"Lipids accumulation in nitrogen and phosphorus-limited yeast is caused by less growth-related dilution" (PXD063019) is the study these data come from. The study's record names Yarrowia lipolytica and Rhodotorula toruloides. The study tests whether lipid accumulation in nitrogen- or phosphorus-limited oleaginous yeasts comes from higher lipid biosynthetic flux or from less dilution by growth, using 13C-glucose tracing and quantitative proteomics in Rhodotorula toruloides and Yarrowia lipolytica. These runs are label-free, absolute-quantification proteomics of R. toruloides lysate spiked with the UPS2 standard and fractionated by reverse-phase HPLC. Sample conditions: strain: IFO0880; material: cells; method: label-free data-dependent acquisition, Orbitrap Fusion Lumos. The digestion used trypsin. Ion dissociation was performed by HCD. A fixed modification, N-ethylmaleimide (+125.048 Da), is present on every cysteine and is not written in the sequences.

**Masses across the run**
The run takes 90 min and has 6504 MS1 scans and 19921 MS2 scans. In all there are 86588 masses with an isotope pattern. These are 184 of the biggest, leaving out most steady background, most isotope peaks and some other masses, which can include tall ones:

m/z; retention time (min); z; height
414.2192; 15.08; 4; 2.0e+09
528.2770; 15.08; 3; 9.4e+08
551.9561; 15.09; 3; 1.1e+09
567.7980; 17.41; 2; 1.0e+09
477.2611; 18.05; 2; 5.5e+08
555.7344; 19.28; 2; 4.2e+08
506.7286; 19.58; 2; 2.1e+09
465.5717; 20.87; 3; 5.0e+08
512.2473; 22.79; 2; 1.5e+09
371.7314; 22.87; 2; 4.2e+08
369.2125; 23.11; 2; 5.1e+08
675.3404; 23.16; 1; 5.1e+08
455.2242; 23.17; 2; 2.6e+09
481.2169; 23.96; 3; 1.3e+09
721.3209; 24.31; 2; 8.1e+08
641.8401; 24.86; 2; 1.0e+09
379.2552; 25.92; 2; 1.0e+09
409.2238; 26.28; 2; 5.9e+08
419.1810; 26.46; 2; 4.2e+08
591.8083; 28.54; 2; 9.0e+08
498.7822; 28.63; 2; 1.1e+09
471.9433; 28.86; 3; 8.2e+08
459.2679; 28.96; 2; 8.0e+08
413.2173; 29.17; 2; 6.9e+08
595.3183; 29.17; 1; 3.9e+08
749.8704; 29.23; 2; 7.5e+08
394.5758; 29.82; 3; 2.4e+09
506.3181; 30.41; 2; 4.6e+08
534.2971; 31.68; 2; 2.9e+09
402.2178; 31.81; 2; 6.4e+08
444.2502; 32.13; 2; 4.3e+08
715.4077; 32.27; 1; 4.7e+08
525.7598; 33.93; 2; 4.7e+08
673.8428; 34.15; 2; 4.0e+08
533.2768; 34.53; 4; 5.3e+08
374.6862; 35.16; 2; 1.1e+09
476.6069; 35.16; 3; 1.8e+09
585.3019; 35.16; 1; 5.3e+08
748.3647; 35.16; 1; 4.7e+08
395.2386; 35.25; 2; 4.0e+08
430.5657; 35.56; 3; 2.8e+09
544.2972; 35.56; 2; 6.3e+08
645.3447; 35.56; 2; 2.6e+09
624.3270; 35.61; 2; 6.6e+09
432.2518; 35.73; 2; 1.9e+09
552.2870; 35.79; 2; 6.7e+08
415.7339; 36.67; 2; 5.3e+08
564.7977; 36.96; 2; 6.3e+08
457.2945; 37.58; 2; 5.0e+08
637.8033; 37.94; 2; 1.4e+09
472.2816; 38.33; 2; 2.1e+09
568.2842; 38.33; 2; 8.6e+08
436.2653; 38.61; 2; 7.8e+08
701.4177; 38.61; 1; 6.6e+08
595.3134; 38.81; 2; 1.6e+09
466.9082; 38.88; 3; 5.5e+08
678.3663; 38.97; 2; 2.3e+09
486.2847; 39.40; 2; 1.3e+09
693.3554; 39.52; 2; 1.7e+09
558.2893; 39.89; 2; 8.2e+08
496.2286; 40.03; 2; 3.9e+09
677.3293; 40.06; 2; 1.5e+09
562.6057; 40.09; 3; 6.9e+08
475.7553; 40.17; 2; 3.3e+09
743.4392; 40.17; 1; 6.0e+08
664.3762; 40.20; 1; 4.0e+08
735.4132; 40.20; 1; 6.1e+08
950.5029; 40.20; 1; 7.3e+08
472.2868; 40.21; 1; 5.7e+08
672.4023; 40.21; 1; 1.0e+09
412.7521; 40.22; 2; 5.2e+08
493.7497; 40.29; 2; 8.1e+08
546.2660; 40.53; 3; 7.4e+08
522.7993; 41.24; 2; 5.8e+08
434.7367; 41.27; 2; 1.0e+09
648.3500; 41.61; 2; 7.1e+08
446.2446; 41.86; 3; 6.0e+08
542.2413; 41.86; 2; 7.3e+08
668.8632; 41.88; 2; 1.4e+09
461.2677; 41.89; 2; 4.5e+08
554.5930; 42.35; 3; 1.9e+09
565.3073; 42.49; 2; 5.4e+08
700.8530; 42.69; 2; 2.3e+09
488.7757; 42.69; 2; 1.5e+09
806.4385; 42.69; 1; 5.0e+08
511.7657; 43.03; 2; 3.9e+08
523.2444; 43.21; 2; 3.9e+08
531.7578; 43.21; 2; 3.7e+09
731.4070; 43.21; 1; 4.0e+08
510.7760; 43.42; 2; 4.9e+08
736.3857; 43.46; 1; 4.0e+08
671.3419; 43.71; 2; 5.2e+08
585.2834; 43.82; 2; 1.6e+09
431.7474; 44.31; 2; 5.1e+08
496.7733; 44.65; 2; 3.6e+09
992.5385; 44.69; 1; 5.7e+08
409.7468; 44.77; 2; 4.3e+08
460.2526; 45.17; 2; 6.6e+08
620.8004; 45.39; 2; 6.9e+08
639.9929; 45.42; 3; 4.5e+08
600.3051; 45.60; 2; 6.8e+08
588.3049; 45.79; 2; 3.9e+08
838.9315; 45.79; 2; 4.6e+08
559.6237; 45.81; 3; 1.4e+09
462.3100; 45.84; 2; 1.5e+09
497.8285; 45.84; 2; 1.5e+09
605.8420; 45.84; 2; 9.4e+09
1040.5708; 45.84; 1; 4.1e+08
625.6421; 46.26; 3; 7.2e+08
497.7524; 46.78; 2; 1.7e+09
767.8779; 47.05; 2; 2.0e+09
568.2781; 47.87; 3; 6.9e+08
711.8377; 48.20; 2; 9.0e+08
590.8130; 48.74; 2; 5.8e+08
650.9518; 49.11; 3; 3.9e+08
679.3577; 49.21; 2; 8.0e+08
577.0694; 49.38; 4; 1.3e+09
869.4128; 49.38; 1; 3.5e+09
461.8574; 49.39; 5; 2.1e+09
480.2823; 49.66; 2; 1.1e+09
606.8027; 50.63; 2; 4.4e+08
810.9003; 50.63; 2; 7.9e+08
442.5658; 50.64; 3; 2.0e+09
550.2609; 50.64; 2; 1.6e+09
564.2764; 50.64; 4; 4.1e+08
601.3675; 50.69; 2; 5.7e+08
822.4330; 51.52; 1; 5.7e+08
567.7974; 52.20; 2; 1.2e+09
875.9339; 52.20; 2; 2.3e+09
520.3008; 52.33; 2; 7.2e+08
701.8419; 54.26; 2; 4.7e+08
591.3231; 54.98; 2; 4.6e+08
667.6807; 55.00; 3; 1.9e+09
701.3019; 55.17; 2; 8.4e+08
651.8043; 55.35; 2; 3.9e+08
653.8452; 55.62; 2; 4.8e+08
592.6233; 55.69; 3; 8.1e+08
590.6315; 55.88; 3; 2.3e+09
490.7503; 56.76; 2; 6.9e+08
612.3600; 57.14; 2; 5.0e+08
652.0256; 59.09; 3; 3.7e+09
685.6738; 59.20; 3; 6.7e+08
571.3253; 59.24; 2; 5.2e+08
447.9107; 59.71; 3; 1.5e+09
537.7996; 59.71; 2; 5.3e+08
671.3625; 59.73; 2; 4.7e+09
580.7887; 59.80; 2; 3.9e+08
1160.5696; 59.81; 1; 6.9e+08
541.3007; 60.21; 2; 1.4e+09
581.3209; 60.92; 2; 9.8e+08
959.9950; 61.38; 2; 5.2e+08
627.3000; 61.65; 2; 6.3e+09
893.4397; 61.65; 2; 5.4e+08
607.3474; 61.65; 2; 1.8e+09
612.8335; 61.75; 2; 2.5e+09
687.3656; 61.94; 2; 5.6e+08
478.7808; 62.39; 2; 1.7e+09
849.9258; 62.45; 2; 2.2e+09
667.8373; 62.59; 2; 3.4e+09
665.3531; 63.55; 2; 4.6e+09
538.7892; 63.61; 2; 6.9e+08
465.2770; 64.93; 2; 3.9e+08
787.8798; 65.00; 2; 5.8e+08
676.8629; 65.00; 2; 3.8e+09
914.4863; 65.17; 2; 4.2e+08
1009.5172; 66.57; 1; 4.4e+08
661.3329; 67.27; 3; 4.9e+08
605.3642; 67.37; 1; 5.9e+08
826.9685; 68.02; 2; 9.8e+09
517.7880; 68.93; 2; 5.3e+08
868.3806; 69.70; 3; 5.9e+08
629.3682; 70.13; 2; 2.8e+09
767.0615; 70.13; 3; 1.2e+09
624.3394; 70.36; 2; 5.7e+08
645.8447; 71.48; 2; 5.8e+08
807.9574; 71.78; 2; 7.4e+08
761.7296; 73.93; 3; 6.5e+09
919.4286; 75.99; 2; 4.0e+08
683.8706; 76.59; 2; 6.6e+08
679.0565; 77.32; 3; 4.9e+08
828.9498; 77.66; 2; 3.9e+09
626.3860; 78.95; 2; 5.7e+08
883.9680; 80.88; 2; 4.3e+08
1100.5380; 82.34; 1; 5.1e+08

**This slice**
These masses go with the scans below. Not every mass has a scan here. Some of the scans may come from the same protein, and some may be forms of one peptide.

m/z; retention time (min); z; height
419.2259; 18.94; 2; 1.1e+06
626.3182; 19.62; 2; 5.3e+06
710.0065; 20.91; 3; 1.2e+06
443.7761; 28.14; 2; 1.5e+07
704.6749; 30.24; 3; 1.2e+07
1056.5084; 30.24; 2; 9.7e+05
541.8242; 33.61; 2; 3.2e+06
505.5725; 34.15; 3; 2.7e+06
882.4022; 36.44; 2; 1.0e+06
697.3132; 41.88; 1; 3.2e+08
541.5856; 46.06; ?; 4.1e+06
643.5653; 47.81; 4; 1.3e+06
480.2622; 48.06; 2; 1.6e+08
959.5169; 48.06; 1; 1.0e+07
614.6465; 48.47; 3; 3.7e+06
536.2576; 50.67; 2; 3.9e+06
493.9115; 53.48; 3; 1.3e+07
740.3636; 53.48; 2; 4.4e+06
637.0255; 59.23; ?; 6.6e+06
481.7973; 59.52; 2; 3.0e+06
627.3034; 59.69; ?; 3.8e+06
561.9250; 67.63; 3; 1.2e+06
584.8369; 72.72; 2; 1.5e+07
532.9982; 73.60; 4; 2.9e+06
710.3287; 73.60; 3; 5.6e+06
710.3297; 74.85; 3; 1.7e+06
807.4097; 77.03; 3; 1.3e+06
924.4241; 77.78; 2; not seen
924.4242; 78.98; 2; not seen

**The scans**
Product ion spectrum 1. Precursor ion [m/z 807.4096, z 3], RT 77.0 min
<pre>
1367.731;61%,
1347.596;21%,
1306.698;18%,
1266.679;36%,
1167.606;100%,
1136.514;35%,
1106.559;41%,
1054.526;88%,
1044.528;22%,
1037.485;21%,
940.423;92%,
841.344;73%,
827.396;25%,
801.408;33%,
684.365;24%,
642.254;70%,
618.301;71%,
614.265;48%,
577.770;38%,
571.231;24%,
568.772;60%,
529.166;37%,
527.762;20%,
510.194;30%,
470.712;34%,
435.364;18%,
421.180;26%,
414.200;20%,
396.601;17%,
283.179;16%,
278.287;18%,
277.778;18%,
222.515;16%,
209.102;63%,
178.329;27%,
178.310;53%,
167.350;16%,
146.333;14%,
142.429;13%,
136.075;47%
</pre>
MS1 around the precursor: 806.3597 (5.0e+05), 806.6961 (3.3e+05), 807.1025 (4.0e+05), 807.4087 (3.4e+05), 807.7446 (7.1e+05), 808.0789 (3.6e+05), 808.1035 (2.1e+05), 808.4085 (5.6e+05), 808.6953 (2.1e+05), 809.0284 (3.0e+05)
Leading candidate: AHEGDPYAVLTVLNLNVHESNK
Confidence: 90%
Not ruled out: none
Explained peaks: 827.396 -> y7 | 414.200 -> y7^2 | 1054.526 -> y9 | 527.762 -> y9^2 | 1167.606 -> y10 | 1266.679 -> y11 | 1367.731 -> y12 | 684.365 -> y12^2 | 1106.559 -> y20^2 | 209.102 -> b2 | 510.194 -> b5 | 841.344 -> b8 | 421.180 -> b8^2 | 940.423 -> b9 | 470.712 -> b9^2 | 577.770 -> b11^2 | 1037.485 -> y9-NH3 | 568.772 -> b11-H2O^2 | 618.301 -> b12-H2O^2 | 801.408 -> precursor-H2O^3 | 136.075 -> imm. Y

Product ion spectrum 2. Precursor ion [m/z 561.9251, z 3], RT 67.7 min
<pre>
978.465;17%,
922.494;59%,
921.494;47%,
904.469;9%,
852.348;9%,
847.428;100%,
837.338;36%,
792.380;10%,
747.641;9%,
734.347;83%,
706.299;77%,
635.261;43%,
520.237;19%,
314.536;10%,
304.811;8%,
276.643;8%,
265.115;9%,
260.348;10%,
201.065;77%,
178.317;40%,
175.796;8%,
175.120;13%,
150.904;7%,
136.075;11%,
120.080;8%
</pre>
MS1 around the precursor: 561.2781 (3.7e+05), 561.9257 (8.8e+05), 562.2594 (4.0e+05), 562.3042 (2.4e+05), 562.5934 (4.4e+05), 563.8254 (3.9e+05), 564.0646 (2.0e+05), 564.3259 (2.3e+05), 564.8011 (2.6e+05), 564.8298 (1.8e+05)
Leading candidate: RSFVEDLMADEESR
Confidence: 90%
Not ruled out: none
Explained peaks: 175.120 -> y1 | 520.237 -> y4 | 635.261 -> y5 | 706.299 -> y6 | 837.338 -> y7 | 734.347 -> b6 | 847.428 -> b7 | 978.465 -> b8 | 120.080 -> imm. F

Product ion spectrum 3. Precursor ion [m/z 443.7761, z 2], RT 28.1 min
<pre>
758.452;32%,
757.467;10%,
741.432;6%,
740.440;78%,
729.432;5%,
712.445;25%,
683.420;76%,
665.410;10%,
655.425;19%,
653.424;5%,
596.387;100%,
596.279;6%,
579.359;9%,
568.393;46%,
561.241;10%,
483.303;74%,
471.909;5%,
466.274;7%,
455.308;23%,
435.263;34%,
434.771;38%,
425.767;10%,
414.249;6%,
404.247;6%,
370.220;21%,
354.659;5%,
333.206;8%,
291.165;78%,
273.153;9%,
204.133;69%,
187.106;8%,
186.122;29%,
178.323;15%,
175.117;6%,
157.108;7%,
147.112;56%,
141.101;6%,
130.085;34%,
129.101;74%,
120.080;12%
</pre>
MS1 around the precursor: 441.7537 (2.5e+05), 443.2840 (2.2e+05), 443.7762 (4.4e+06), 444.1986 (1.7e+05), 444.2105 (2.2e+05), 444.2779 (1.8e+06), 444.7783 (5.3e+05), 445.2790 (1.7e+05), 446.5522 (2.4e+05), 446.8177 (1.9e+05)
Leading candidate: RVNLLSGK
Confidence: 99%
Not ruled out: none
Explained peaks: 147.112 -> y1 | 204.133 -> y2 | 291.165 -> y3 | 404.247 -> y4 | 370.220 -> b3 | 483.303 -> b4 | 596.387 -> b5 | 683.420 -> b6 | 740.440 -> b7 | 129.101 -> y1-H2O | 130.085 -> y1-NH3 | 186.122 -> y2-H2O | 187.106 -> y2-NH3 | 273.153 -> y3-H2O | 712.445 -> y7-H2O | 466.274 -> b4-NH3 | 579.359 -> b5-NH3 | 665.410 -> b6-H2O | 333.206 -> b6-H2O^2 | 455.308 -> a4 | 568.393 -> a5 | 655.425 -> a6 | 434.771 -> precursor-H2O^2 | 435.263 -> precursor-NH3^2

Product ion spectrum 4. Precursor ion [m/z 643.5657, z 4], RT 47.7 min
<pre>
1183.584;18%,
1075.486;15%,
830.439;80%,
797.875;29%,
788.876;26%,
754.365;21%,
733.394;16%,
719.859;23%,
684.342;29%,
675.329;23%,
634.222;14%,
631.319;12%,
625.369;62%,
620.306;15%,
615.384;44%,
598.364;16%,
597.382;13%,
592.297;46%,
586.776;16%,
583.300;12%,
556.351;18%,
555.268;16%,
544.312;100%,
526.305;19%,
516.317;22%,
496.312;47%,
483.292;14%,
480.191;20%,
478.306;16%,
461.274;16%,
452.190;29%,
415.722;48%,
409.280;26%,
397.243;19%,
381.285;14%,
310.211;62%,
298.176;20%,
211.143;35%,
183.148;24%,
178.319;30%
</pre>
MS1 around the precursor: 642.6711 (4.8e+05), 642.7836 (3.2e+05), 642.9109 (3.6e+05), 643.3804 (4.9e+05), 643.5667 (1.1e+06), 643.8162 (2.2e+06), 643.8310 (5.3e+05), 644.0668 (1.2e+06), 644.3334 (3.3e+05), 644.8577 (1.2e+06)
Leading candidate: SIRPYHTAQEPSASSEPLESWAK
Confidence: 90%
Not ruled out: none
Explained peaks: 620.306 -> y5 | 733.394 -> y6 | 830.439 -> y7 | 415.722 -> y7^2 | 1183.584 -> b10 | 592.297 -> b10^2 | 684.342 -> b12^2 | 719.859 -> b13^2 | 583.300 -> b10-H2O^2 | 675.329 -> b12-H2O^2 | 754.365 -> b14-H2O^2 | 797.875 -> b15-H2O^2

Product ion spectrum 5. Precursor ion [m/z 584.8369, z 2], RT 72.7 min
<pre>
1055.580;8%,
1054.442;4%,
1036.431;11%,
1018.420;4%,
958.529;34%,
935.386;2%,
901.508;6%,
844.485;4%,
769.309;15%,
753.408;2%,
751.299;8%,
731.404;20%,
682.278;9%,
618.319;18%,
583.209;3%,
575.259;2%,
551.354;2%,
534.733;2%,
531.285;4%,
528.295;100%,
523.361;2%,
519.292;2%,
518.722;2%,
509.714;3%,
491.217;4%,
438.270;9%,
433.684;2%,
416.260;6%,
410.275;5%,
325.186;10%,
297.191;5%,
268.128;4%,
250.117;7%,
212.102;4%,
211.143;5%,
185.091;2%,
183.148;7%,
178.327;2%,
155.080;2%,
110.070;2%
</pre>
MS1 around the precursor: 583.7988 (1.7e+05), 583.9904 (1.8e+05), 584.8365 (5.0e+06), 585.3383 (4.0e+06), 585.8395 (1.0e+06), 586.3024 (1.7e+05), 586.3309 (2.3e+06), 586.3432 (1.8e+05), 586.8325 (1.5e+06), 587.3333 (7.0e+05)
Leading candidate: LPGGLLSDLAGR
Confidence: 99%
Not ruled out: none
Explained peaks: 416.260 -> y4 | 531.285 -> y5 | 618.319 -> y6 | 731.404 -> y7 | 844.485 -> y8 | 901.508 -> y9 | 958.529 -> y10 | 1055.580 -> y11 | 528.295 -> y11^2 | 211.143 -> b2 | 325.186 -> b4 | 438.270 -> b5 | 551.354 -> b6 | 753.408 -> b8 | 519.292 -> y11-H2O^2 | 183.148 -> a2 | 297.191 -> a4 | 410.275 -> a5 | 523.361 -> a6 | 155.080 -> internal PG | 212.102 -> internal PGG

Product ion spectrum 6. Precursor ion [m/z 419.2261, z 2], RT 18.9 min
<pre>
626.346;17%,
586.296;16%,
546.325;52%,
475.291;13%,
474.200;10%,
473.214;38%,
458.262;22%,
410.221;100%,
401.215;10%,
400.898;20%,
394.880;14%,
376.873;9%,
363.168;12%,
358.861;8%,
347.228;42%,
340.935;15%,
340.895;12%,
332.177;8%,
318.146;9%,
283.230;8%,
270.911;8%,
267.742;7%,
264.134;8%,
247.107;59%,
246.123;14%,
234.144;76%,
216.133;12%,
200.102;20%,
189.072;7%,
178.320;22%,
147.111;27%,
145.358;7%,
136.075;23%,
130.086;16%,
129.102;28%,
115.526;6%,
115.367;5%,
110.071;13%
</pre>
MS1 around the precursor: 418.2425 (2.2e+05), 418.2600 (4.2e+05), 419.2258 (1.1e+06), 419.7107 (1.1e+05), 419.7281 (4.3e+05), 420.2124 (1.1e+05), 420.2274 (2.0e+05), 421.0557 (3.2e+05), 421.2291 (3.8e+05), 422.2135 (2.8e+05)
Leading candidate: QYAQISK
Confidence: 85%
Not ruled out: none
Explained peaks: 147.111 -> y1 | 234.144 -> y2 | 347.228 -> y3 | 475.291 -> y4 | 546.325 -> y5 | 363.168 -> b3 | 129.102 -> y1-H2O | 130.086 -> y1-NH3 | 216.133 -> y2-H2O | 458.262 -> y4-NH3 | 473.214 -> b4-H2O | 474.200 -> b4-NH3 | 586.296 -> b5-H2O | 264.134 -> a2 | 410.221 -> precursor-H2O^2 | 200.102 -> internal AQ | 136.075 -> imm. Y

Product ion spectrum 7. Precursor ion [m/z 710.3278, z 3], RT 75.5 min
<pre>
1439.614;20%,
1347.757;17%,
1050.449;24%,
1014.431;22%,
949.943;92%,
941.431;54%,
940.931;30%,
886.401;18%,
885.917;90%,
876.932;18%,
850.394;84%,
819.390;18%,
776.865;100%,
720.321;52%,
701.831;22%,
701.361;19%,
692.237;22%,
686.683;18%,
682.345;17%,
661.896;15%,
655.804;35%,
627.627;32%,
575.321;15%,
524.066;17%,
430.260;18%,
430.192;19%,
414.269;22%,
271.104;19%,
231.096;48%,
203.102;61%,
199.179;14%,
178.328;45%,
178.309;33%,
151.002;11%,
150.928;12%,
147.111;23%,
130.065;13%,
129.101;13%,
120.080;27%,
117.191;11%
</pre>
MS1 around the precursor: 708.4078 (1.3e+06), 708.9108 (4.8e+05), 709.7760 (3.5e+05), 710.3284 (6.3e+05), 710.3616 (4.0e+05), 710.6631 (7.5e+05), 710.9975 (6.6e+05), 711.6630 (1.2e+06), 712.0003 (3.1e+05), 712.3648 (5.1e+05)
Leading candidate: TEQAFLEFLNEHCGTHK
Confidence: 99%
Not ruled out: none
Explained peaks: 147.111 -> y1 | 1050.449 -> y8 | 655.804 -> y10^2 | 1439.614 -> y11 | 720.321 -> y11^2 | 776.865 -> y12^2 | 850.394 -> y13^2 | 885.917 -> y14^2 | 949.943 -> y15^2 | 231.096 -> b2 | 430.192 -> b4 | 819.390 -> b7 | 129.101 -> y1-H2O | 940.931 -> y15-H2O^2 | 941.431 -> y15-NH3^2 | 203.102 -> a2 | 120.080 -> imm. F

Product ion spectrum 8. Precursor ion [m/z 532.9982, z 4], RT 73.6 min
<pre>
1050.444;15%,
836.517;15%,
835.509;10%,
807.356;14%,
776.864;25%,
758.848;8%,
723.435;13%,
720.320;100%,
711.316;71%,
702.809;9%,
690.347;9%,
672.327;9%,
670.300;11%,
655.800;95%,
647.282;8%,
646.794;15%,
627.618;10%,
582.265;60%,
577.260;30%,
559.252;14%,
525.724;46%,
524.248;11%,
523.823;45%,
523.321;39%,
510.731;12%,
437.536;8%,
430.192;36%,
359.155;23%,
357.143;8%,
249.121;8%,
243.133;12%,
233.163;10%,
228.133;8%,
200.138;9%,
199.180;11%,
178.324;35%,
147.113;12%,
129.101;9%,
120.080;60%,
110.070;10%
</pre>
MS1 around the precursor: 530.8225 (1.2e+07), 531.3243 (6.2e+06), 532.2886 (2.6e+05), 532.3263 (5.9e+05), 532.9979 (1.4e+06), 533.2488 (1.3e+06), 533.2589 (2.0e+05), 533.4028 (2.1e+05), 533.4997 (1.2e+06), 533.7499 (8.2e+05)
Same neutral mass as scan 7, in a different charge state, but 2 min earlier. The peaks in common include that scan's b4, y1, y8, y10^2, y11^2 and y12^2.
Leading candidate: TEQAFLEFLNEHCGTHK
Confidence: 99%
Not ruled out: none
Explained peaks: 147.113 -> y1 | 670.300 -> y5 | 807.356 -> y6 | 1050.444 -> y8 | 525.724 -> y8^2 | 582.265 -> y9^2 | 655.800 -> y10^2 | 437.536 -> y10^3 | 720.320 -> y11^2 | 776.864 -> y12^2 | 359.155 -> b3 | 430.192 -> b4 | 577.260 -> b5 | 690.347 -> b6 | 129.101 -> y1-H2O | 646.794 -> y10-H2O^2 | 647.282 -> y10-NH3^2 | 711.316 -> y11-H2O^2 | 559.252 -> b5-H2O | 200.138 -> internal LN-CO | 228.133 -> internal LN | 243.133 -> internal LE | 110.070 -> imm. H | 120.080 -> imm. F

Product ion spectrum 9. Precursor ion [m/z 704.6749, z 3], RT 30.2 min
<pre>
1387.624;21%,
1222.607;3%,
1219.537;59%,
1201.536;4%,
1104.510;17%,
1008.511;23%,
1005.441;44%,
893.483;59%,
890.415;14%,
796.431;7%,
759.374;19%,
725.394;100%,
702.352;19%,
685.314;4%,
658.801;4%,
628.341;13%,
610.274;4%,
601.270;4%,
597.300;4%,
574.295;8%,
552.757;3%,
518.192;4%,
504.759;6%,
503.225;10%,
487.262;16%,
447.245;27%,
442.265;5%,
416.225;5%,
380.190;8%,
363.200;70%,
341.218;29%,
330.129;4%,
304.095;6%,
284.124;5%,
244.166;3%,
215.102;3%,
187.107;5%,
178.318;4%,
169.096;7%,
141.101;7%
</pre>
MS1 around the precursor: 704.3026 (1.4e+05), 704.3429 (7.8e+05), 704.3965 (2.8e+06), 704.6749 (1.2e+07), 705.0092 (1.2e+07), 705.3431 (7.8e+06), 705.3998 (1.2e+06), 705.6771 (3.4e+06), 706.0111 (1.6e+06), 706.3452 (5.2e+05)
Leading candidate: RSTAASQGMDVDPAPPQQQK
Confidence: 99%
Not ruled out: none
Explained peaks: 628.341 -> y5 | 725.394 -> y6 | 363.200 -> y6^2 | 796.431 -> y7 | 893.483 -> y8 | 447.245 -> y8^2 | 1008.511 -> y9 | 504.759 -> y9^2 | 1222.607 -> y11 | 416.225 -> b4 | 487.262 -> b5 | 574.295 -> b6 | 702.352 -> b7 | 759.374 -> b8 | 380.190 -> b8^2 | 890.415 -> b9 | 1005.441 -> b10 | 503.225 -> b10^2 | 1104.510 -> b11 | 552.757 -> b11^2 | 1219.537 -> b12 | 610.274 -> b12^2 | 658.801 -> b13^2 | 1387.624 -> b14 | 1201.536 -> b12-H2O | 601.270 -> b12-H2O^2 | 141.101 -> internal PA-CO | 169.096 -> internal PA | 187.107 -> internal DV-CO | 215.102 -> internal DV | 284.124 -> internal DPA | 304.095 -> internal GMD | 330.129 -> internal DVD

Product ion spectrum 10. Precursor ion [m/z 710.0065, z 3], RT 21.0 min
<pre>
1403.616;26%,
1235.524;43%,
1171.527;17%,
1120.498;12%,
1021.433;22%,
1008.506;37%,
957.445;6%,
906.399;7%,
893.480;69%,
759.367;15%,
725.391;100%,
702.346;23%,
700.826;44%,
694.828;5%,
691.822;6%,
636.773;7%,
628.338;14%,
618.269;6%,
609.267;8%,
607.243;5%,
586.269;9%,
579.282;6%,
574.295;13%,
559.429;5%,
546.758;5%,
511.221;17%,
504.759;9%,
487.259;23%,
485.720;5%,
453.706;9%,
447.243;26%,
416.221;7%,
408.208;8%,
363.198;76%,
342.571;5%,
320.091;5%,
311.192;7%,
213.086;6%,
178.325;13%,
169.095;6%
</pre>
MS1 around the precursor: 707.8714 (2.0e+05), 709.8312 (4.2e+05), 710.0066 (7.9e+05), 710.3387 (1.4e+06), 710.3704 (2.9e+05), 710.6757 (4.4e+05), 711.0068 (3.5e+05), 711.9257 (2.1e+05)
Compared with scan 9, this peptide measures about 15.99 Da heavier. Recurring here: scan 9's b8, y5, y6, y6^2, y8, y8^2, y9 and y9^2. Moved by the same mass, divided by the ion's charge: that scan's b9 to 906.399, b10 to 1021.433, b10^2 to 511.221, b11 to 1120.498, b12 to 1235.524.
Leading candidate: RSTAASQGM(+15.99)DVDPAPPQQQK
Confidence: 99%
Not ruled out: none
Explained peaks: 628.338 -> y5 | 725.391 -> y6 | 363.198 -> y6^2 | 893.480 -> y8 | 447.243 -> y8^2 | 1008.506 -> y9 | 504.759 -> y9^2 | 416.221 -> b4 | 487.259 -> b5 | 574.295 -> b6 | 702.346 -> b7 | 759.367 -> b8 | 906.399 -> b9 | 453.706 -> b9^2 | 1021.433 -> b10 | 511.221 -> b10^2 | 1120.498 -> b11 | 1235.524 -> b12 | 618.269 -> b12^2 | 1403.616 -> b14 | 1171.527 -> b12-CH4SO | 609.267 -> b12-H2O^2 | 169.095 -> internal PA | 213.086 -> internal DP | 320.091 -> internal GM(+15.99)D | 579.282 -> internal PPQQQ

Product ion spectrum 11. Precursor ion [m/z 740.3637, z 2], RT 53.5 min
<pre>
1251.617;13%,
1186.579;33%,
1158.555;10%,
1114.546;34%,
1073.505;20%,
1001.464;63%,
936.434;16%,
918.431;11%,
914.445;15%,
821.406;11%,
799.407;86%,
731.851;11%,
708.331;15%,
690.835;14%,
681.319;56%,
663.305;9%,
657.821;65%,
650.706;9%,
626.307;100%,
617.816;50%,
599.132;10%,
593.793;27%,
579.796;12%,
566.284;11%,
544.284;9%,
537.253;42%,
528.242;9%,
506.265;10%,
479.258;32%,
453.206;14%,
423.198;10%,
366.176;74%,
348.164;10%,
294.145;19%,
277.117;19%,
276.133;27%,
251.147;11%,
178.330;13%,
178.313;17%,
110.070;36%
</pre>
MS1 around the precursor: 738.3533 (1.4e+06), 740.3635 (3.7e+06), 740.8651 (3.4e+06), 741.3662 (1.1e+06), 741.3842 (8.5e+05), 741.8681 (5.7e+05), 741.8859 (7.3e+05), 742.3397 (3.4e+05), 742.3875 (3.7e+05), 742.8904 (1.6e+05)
Leading candidate: VEHLSDPASHIQF
Confidence: 99%
Not ruled out: none
Explained peaks: 294.145 -> y2 | 544.284 -> y4 | 799.407 -> y7 | 914.445 -> y8 | 1001.464 -> y9 | 1114.546 -> y10 | 1251.617 -> y11 | 626.307 -> y11^2 | 690.835 -> y12^2 | 366.176 -> b3 | 479.258 -> b4 | 566.284 -> b5 | 681.319 -> b6 | 936.434 -> b9 | 1073.505 -> b10 | 537.253 -> b10^2 | 1186.579 -> b11 | 593.793 -> b11^2 | 657.821 -> b12^2 | 276.133 -> y2-H2O | 277.117 -> y2-NH3 | 348.164 -> b3-H2O | 663.305 -> b6-H2O | 918.431 -> b9-H2O | 528.242 -> b10-H2O^2 | 731.851 -> precursor-NH3^2 | 251.147 -> internal HL | 453.206 -> internal HLSD | 110.070 -> imm. H

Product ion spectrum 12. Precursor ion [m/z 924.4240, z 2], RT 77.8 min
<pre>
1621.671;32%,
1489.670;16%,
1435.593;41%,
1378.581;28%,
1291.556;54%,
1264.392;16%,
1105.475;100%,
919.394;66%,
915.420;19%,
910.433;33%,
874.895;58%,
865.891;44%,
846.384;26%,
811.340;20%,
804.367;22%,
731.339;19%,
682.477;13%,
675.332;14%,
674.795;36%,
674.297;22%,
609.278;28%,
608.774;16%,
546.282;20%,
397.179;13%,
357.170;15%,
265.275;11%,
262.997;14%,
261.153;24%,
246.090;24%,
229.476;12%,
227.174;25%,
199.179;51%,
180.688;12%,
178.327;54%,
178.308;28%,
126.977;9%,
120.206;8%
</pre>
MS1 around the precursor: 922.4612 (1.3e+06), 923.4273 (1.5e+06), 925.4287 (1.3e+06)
Leading candidate: LLGEGSWWDEEGVEGGK
Confidence: 99%
Not ruled out: none
Explained peaks: 261.153 -> y3 | 546.282 -> y6 | 675.332 -> y7 | 804.367 -> y8 | 919.394 -> y9 | 1105.475 -> y10 | 1291.556 -> y11 | 1378.581 -> y12 | 1435.593 -> y13 | 1621.671 -> y15 | 811.340 -> y15^2 | 227.174 -> b2 | 199.179 -> a2 | 915.420 -> precursor-H2O^2

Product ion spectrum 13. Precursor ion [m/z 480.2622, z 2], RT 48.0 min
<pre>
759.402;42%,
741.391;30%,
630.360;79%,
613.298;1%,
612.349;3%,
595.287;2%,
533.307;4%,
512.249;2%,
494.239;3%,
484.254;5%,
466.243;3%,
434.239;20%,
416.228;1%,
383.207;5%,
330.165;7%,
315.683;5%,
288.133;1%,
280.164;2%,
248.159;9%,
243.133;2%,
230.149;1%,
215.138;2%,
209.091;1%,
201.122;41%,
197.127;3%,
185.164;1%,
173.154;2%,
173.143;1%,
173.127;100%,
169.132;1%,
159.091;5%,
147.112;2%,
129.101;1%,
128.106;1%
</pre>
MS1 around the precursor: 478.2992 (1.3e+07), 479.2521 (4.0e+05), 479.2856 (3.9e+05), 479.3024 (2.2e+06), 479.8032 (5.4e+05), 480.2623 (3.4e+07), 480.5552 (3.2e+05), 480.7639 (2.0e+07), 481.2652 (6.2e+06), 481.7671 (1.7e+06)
Leading candidate: SLEPVWTK
Confidence: 99%
Not ruled out: none
Explained peaks: 147.112 -> y1 | 248.159 -> y2 | 434.239 -> y3 | 533.307 -> y4 | 630.360 -> y5 | 315.683 -> y5^2 | 759.402 -> y6 | 201.122 -> b2 | 330.165 -> b3 | 129.101 -> y1-H2O | 230.149 -> y2-H2O | 416.228 -> y3-H2O | 612.349 -> y5-H2O | 741.391 -> y6-H2O | 173.127 -> a2 | 169.132 -> internal PV-CO | 197.127 -> internal PV | 215.138 -> internal LE-CO | 243.133 -> internal LE | 288.133 -> internal WT | 383.207 -> internal PVW | 484.254 -> internal PVWT | 512.249 -> internal EPVW | 159.091 -> imm. W

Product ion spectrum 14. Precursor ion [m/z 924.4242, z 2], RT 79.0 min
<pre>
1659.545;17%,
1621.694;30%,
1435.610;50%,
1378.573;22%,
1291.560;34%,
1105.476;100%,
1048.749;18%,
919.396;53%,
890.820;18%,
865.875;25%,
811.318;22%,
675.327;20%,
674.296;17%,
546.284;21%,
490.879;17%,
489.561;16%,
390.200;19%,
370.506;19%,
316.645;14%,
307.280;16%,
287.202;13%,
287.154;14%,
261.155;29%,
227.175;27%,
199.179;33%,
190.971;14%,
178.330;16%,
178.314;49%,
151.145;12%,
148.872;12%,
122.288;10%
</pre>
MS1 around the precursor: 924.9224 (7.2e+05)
Same precursor as scan 12. Recurring here: scan 12's y6, y7, y9, y10, y11, y12, y13 and y15.
Leading candidate: LLGEGSWWDEEGVEGGK
Confidence: 99%
Not ruled out: none
Explained peaks: 261.155 -> y3 | 390.200 -> y4 | 546.284 -> y6 | 675.327 -> y7 | 919.396 -> y9 | 1105.476 -> y10 | 1291.560 -> y11 | 1378.573 -> y12 | 1435.610 -> y13 | 1621.694 -> y15 | 227.175 -> b2 | 199.179 -> a2

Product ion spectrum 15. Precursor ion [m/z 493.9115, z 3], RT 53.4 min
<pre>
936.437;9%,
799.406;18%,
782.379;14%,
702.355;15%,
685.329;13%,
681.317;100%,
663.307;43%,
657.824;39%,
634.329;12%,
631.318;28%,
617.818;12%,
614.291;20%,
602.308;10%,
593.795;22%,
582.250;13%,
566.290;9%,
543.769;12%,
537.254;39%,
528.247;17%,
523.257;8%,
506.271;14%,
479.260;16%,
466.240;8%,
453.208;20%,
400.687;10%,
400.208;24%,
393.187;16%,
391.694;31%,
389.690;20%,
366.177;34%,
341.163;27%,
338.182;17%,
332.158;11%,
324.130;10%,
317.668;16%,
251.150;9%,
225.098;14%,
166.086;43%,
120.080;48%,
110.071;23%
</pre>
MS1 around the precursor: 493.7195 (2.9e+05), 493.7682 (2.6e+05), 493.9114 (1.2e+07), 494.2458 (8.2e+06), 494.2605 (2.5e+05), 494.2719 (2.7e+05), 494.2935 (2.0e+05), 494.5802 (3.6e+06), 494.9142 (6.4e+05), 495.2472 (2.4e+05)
Same neutral mass as scan 11, at another charge and at about the same time. Shared peaks include scan 11's b4, b5, b6, b9, b10^2, b11^2, b12^2 and y7.
Leading candidate: VEHLSDPASHIQF
Confidence: 99%
Not ruled out: none
Explained peaks: 166.086 -> y1 | 631.318 -> y5 | 702.355 -> y6 | 799.406 -> y7 | 400.208 -> y7^2 | 366.177 -> b3 | 479.260 -> b4 | 566.290 -> b5 | 681.317 -> b6 | 341.163 -> b6^2 | 389.690 -> b7^2 | 936.437 -> b9 | 537.254 -> b10^2 | 593.795 -> b11^2 | 657.824 -> b12^2 | 614.291 -> y5-NH3 | 685.329 -> y6-NH3 | 782.379 -> y7-NH3 | 391.694 -> y7-NH3^2 | 663.307 -> b6-H2O | 332.158 -> b6-H2O^2 | 528.247 -> b10-H2O^2 | 338.182 -> a3 | 225.098 -> internal SH | 251.150 -> internal HL | 393.187 -> internal PASH | 453.208 -> internal HLSD | 466.240 -> internal SHIQ | 506.271 -> internal PASHI | 634.329 -> internal PASHIQ | 110.071 -> imm. H | 120.080 -> imm. F

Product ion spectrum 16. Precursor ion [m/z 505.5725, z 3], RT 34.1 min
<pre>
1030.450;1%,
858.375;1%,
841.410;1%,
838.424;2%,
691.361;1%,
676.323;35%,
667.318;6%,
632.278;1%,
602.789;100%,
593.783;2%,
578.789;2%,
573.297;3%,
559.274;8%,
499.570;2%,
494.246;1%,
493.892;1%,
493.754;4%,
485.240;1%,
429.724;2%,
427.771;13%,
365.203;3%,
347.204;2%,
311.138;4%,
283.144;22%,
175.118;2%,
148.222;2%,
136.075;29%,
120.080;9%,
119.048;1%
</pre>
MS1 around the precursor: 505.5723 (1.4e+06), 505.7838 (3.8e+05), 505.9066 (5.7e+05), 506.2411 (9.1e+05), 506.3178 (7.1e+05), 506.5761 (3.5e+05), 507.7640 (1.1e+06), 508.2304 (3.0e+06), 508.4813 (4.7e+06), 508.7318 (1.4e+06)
Leading candidate: YFSMQERPETAR
Confidence: 99%
Not ruled out: none
Explained peaks: 175.118 -> y1 | 347.204 -> y3 | 573.297 -> y5 | 365.203 -> y6^2 | 429.724 -> y7^2 | 493.754 -> y8^2 | 559.274 -> y9^2 | 602.789 -> y10^2 | 676.323 -> y11^2 | 311.138 -> b2 | 841.410 -> y7-NH3 | 485.240 -> y8-NH3^2 | 593.783 -> y10-H2O^2 | 667.318 -> y11-H2O^2 | 283.144 -> a2 | 499.570 -> precursor-H2O^3 | 120.080 -> imm. F | 136.075 -> imm. Y

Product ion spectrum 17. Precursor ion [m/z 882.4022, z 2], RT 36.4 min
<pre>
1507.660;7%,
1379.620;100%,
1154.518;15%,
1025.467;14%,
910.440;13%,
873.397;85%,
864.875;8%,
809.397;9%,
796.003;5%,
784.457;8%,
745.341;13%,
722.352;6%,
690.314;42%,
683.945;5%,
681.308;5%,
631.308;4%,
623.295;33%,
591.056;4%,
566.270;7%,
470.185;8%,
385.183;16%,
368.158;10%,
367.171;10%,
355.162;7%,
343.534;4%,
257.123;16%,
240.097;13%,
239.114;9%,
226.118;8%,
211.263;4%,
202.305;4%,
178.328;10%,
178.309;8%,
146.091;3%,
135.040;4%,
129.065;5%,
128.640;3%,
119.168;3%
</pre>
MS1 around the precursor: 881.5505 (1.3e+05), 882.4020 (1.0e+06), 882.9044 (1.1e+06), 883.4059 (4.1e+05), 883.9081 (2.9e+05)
Leading candidate: QQQPQEDTSVGPMYR
Confidence: 99%
Not ruled out: none
Explained peaks: 566.270 -> y4 | 623.295 -> y5 | 722.352 -> y6 | 809.397 -> y7 | 910.440 -> y8 | 1025.467 -> y9 | 1154.518 -> y10 | 1379.620 -> y12 | 690.314 -> y12^2 | 1507.660 -> y13 | 257.123 -> b2 | 385.183 -> b3 | 681.308 -> y12-H2O^2 | 745.341 -> y13-H2O^2 | 239.114 -> b2-H2O | 240.097 -> b2-NH3 | 367.171 -> b3-H2O | 368.158 -> b3-NH3 | 873.397 -> precursor-H2O^2 | 226.118 -> internal QP | 355.162 -> internal PQE | 470.185 -> internal PQED

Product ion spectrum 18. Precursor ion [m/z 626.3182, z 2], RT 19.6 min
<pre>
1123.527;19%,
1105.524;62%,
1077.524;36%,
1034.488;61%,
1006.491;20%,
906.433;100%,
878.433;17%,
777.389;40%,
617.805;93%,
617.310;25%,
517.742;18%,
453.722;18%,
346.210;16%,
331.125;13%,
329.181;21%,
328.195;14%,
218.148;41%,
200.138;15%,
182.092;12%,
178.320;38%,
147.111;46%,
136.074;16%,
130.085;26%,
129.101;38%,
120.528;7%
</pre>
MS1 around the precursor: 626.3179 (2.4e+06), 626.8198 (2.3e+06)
Leading candidate: NLRETYEQAK
Confidence: 80%
Not ruled out: none
Explained peaks: 147.111 -> y1 | 218.148 -> y2 | 346.210 -> y3 | 777.389 -> b6 | 906.433 -> b7 | 453.722 -> b7^2 | 1034.488 -> b8 | 517.742 -> b8^2 | 1105.524 -> b9 | 129.101 -> y1-H2O | 130.085 -> y1-NH3 | 328.195 -> y3-H2O | 329.181 -> y3-NH3 | 1006.491 -> y8-H2O | 200.138 -> a2 | 878.433 -> a7 | 1077.524 -> a9 | 617.310 -> precursor-H2O^2 | 617.805 -> precursor-NH3^2 | 136.074 -> imm. Y

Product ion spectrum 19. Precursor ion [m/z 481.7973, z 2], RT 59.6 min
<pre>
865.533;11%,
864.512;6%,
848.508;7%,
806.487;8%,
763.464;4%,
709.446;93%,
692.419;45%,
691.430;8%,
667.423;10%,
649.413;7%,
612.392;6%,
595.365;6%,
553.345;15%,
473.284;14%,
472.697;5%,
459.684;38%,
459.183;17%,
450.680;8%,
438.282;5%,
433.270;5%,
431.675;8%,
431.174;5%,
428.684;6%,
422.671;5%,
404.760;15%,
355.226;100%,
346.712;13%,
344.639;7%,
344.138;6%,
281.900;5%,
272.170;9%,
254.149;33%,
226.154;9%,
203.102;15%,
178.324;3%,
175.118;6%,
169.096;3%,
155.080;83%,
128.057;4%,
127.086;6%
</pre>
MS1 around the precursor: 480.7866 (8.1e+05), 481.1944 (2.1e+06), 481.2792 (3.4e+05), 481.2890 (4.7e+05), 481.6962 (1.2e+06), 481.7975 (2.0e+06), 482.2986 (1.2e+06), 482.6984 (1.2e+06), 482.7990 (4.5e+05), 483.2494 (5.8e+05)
Leading candidate: PGVPALRPR
Confidence: 99%
Not ruled out: none
Explained peaks: 175.118 -> y1 | 272.170 -> y2 | 612.392 -> y5 | 709.446 -> y6 | 355.226 -> y6^2 | 404.760 -> y7^2 | 865.533 -> y8 | 433.270 -> y8^2 | 155.080 -> b2 | 254.149 -> b3 | 595.365 -> y5-NH3 | 692.419 -> y6-NH3 | 346.712 -> y6-NH3^2 | 848.508 -> y8-NH3 | 127.086 -> a2 | 226.154 -> a3 | 473.284 -> precursor-NH3^2 | 169.096 -> internal PA | 438.282 -> internal PALR

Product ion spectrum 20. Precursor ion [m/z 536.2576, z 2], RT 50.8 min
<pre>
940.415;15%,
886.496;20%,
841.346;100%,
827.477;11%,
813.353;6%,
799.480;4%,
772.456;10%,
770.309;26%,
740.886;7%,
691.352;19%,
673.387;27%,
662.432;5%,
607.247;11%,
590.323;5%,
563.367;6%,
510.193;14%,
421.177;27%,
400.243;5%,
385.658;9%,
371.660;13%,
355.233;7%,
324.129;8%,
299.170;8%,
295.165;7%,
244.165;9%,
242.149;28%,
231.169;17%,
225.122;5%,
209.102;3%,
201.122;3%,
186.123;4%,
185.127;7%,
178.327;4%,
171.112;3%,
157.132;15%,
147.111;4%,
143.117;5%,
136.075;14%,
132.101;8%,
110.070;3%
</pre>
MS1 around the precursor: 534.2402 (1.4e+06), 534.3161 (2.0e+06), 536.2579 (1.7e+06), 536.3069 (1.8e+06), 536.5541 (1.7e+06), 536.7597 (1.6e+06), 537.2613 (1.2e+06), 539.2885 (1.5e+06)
Against scan 1, this peptide measures about 1348.71 Da lighter. The peaks in common include scan 1's b2, b5, b8, b8^2 and b9.
Leading candidate: AHEGDPYAVL
Confidence: 99%
Not ruled out: none
Explained peaks: 132.101 -> y1 | 231.169 -> y2 | 209.102 -> b2 | 510.193 -> b5 | 607.247 -> b6 | 770.309 -> b7 | 385.658 -> b7^2 | 841.346 -> b8 | 421.177 -> b8^2 | 940.415 -> b9 | 813.353 -> a8 | 143.117 -> internal AV-CO | 171.112 -> internal AV | 324.129 -> internal HEG | 110.070 -> imm. H | 136.075 -> imm. Y

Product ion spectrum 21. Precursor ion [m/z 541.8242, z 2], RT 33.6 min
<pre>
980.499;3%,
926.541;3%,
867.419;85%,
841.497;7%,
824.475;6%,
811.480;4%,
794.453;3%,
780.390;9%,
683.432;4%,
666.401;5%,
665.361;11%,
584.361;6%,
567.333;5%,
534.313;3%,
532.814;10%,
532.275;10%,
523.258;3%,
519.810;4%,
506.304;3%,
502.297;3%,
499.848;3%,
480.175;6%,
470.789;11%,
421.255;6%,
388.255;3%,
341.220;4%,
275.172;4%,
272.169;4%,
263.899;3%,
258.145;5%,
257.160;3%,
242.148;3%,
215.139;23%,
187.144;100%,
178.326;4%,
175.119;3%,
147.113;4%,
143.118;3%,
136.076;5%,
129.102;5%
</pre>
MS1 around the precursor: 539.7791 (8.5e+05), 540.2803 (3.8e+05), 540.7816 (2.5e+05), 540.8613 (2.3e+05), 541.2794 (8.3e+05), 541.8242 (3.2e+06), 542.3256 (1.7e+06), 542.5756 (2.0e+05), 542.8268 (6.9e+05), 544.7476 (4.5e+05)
Leading candidate: no confident match

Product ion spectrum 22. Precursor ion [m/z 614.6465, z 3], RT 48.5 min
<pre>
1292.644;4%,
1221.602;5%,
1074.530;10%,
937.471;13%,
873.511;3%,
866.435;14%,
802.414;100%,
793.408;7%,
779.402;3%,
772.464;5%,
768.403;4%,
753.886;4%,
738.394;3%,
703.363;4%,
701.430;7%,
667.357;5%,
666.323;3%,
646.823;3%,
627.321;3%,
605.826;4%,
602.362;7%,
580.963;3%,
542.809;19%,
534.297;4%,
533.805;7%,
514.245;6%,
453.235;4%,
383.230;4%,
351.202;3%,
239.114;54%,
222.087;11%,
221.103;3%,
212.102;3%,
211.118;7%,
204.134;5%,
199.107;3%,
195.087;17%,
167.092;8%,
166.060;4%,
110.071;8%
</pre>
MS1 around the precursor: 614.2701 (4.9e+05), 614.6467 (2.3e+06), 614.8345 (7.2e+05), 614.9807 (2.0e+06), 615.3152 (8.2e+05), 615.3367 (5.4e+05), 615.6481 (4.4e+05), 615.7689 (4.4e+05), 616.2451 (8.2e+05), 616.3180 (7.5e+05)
Leading candidate: THPTIAFHASINNSFGK
Confidence: 99%
Not ruled out: none
Explained peaks: 204.134 -> y2 | 351.202 -> y3 | 666.323 -> y6 | 779.402 -> y7 | 866.435 -> y8 | 937.471 -> y9 | 1074.530 -> y10 | 1221.602 -> y11 | 1292.644 -> y12 | 646.823 -> y12^2 | 703.363 -> y13^2 | 753.886 -> y14^2 | 802.414 -> y15^2 | 580.963 -> y16^3 | 239.114 -> b2 | 768.403 -> b7 | 453.235 -> b8^2 | 793.408 -> y15-H2O^2 | 221.103 -> b2-H2O | 211.118 -> a2 | 199.107 -> internal PT | 383.230 -> internal PTIA | 667.357 -> internal PTIAFH | 110.071 -> imm. H

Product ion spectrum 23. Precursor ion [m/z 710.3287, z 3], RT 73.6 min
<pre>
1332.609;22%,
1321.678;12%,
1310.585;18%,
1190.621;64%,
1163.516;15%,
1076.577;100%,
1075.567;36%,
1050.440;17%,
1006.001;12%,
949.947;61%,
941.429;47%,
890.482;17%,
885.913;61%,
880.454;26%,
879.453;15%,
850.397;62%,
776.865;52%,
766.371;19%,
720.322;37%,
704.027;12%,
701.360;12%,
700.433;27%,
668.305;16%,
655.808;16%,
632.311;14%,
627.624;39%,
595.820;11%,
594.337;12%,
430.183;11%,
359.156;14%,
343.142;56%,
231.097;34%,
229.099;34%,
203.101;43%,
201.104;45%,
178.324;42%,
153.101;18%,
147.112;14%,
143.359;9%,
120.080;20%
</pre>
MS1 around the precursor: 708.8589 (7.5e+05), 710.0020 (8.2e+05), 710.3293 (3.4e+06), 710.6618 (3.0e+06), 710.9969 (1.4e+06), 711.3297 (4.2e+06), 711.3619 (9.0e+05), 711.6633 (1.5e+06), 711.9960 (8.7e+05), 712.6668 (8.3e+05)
Same neutral mass as scan 8, at another charge and at about the same time. The peaks in common include scan 8's b3, y1, y8, y10^2, y11^2 and y12^2.
Leading candidate: TEQAFLEFLNEHCGTHK
Confidence: 99%
Not ruled out: none
Explained peaks: 147.112 -> y1 | 1050.440 -> y8 | 1163.516 -> y9 | 1310.585 -> y10 | 655.808 -> y10^2 | 720.322 -> y11^2 | 776.865 -> y12^2 | 850.397 -> y13^2 | 885.913 -> y14^2 | 949.947 -> y15^2 | 231.097 -> b2 | 359.156 -> b3 | 941.429 -> y15-NH3^2 | 203.101 -> a2 | 120.080 -> imm. F

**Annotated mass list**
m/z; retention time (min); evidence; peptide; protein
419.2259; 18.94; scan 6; QYAQISK; 60S ribosomal protein l34 (A0A061AUV7)
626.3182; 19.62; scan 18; NLRETYEQAK (uncertain); Uncharacterized protein (A0A511KLZ5), if the peptide is right
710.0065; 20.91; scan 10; RSTAASQGM(+15.99)DVDPAPPQQQK; BY PROTMAP: gi|472587423|gb|EMS24922.1| protein bcp1 [Rhodosporidium toruloides NP11] gi|647401355|emb|CDR47529.1| RHTO0S14e04918g1_1 [Rhodosporidium toruloides] (A0A0K3CAV2)
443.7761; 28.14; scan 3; RVNLLSGK; Nucleolar GTP-binding protein 2 (A0A0K3CET4)
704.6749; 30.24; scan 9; RSTAASQGMDVDPAPPQQQK; BY PROTMAP: gi|472587423|gb|EMS24922.1| protein bcp1 [Rhodosporidium toruloides NP11] gi|647401355|emb|CDR47529.1| RHTO0S14e04918g1_1 [Rhodosporidium toruloides] (A0A0K3CAV2)
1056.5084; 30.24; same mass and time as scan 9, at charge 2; RSTAASQGMDVDPAPPQQQK; BY PROTMAP: gi|472587423|gb|EMS24922.1| protein bcp1 [Rhodosporidium toruloides NP11] gi|647401355|emb|CDR47529.1| RHTO0S14e04918g1_1 [Rhodosporidium toruloides] (A0A0K3CAV2)
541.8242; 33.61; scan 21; unassigned; -
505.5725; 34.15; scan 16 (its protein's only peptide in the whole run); YFSMQERPETAR; Proteophosphoglycan ppg4 (A0A0K3CI82) (rests on one peptide)
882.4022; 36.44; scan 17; QQQPQEDTSVGPMYR; Nucleolar GTP-binding protein 2 (A0A0K3CET4)
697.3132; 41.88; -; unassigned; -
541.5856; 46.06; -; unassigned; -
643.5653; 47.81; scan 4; SIRPYHTAQEPSASSEPLESWAK; Nucleolar GTP-binding protein 2 (A0A0K3CET4)
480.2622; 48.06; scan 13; SLEPVWTK; Uncharacterized protein (A0A511KLZ5)
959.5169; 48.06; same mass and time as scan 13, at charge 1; SLEPVWTK; Uncharacterized protein (A0A511KLZ5)
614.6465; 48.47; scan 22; THPTIAFHASINNSFGK; Nucleolar GTP-binding protein 2 (A0A0K3CET4)
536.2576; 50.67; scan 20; AHEGDPYAVL; BY PROTMAP: gi|472587423|gb|EMS24922.1| protein bcp1 [Rhodosporidium toruloides NP11] gi|647401355|emb|CDR47529.1| RHTO0S14e04918g1_1 [Rhodosporidium toruloides] (A0A0K3CAV2)
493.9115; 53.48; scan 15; VEHLSDPASHIQF; Nucleolar GTP-binding protein 2 (A0A0K3CET4)
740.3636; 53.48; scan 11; VEHLSDPASHIQF; Nucleolar GTP-binding protein 2 (A0A0K3CET4)
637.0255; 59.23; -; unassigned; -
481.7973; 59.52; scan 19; PGVPALRPR; 60S ribosomal protein l34 (A0A061AUV7)
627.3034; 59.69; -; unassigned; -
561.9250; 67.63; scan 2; RSFVEDLMADEESR; Fcf2 pre-rRNA processing-domain containing protein (A0A2S9ZXI1)
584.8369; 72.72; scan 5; LPGGLLSDLAGR; Uncharacterized protein (A0A511KLZ5)
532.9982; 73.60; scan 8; TEQAFLEFLNEHCGTHK; Uncharacterized protein (A0A511KLZ5)
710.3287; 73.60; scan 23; TEQAFLEFLNEHCGTHK; Uncharacterized protein (A0A511KLZ5)
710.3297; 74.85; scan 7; TEQAFLEFLNEHCGTHK; Uncharacterized protein (A0A511KLZ5)
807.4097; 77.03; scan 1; AHEGDPYAVLTVLNLNVHESNK; BY PROTMAP: gi|472587423|gb|EMS24922.1| protein bcp1 [Rhodosporidium toruloides NP11] gi|647401355|emb|CDR47529.1| RHTO0S14e04918g1_1 [Rhodosporidium toruloides] (A0A0K3CAV2)
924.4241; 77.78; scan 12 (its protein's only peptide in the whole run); LLGEGSWWDEEGVEGGK; phosphoribosylglycinamide formyltransferase 1 (A0A2T0ABZ3) (rests on one peptide)
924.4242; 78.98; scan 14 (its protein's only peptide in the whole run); LLGEGSWWDEEGVEGGK; phosphoribosylglycinamide formyltransferase 1 (A0A2T0ABZ3) (rests on one peptide)

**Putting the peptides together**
- Scans 1, 9, 10 and 20: 3 peptides of BY PROTMAP: gi|472587423|gb|EMS24922.1| protein bcp1 [Rhodosporidium toruloides NP11] gi|647401355|emb|CDR47529.1| RHTO0S14e04918g1_1 [Rhodosporidium toruloides] (FGENESH: predicted gene_2.700, A0A0K3CAV2). These scans cover residues 4-23 and 113-134 of its 341 residues.
- Scans 3, 4, 11, 15, 17 and 22: 5 peptides of Nucleolar GTP-binding protein 2 (FGENESH: predicted gene_5.436, A0A0K3CET4). These scans cover residues 156-163, 413-429, 523-535, 811-825 and 848-870 of its 1427 residues.
- Scans 5, 7, 8, 13 and 23: 3 peptides of Uncharacterized protein (Rt10032_c14g5374, A0A511KLZ5). These scans cover residues 57-64 and 122-150 of its 916 residues. Scan 18 may belong here too.
- Scans 6 and 19: 2 peptides of 60S ribosomal protein l34 (FGENESH: predicted gene_1.465, A0A061AUV7). These scans cover residues 52-67 of its 115 residues.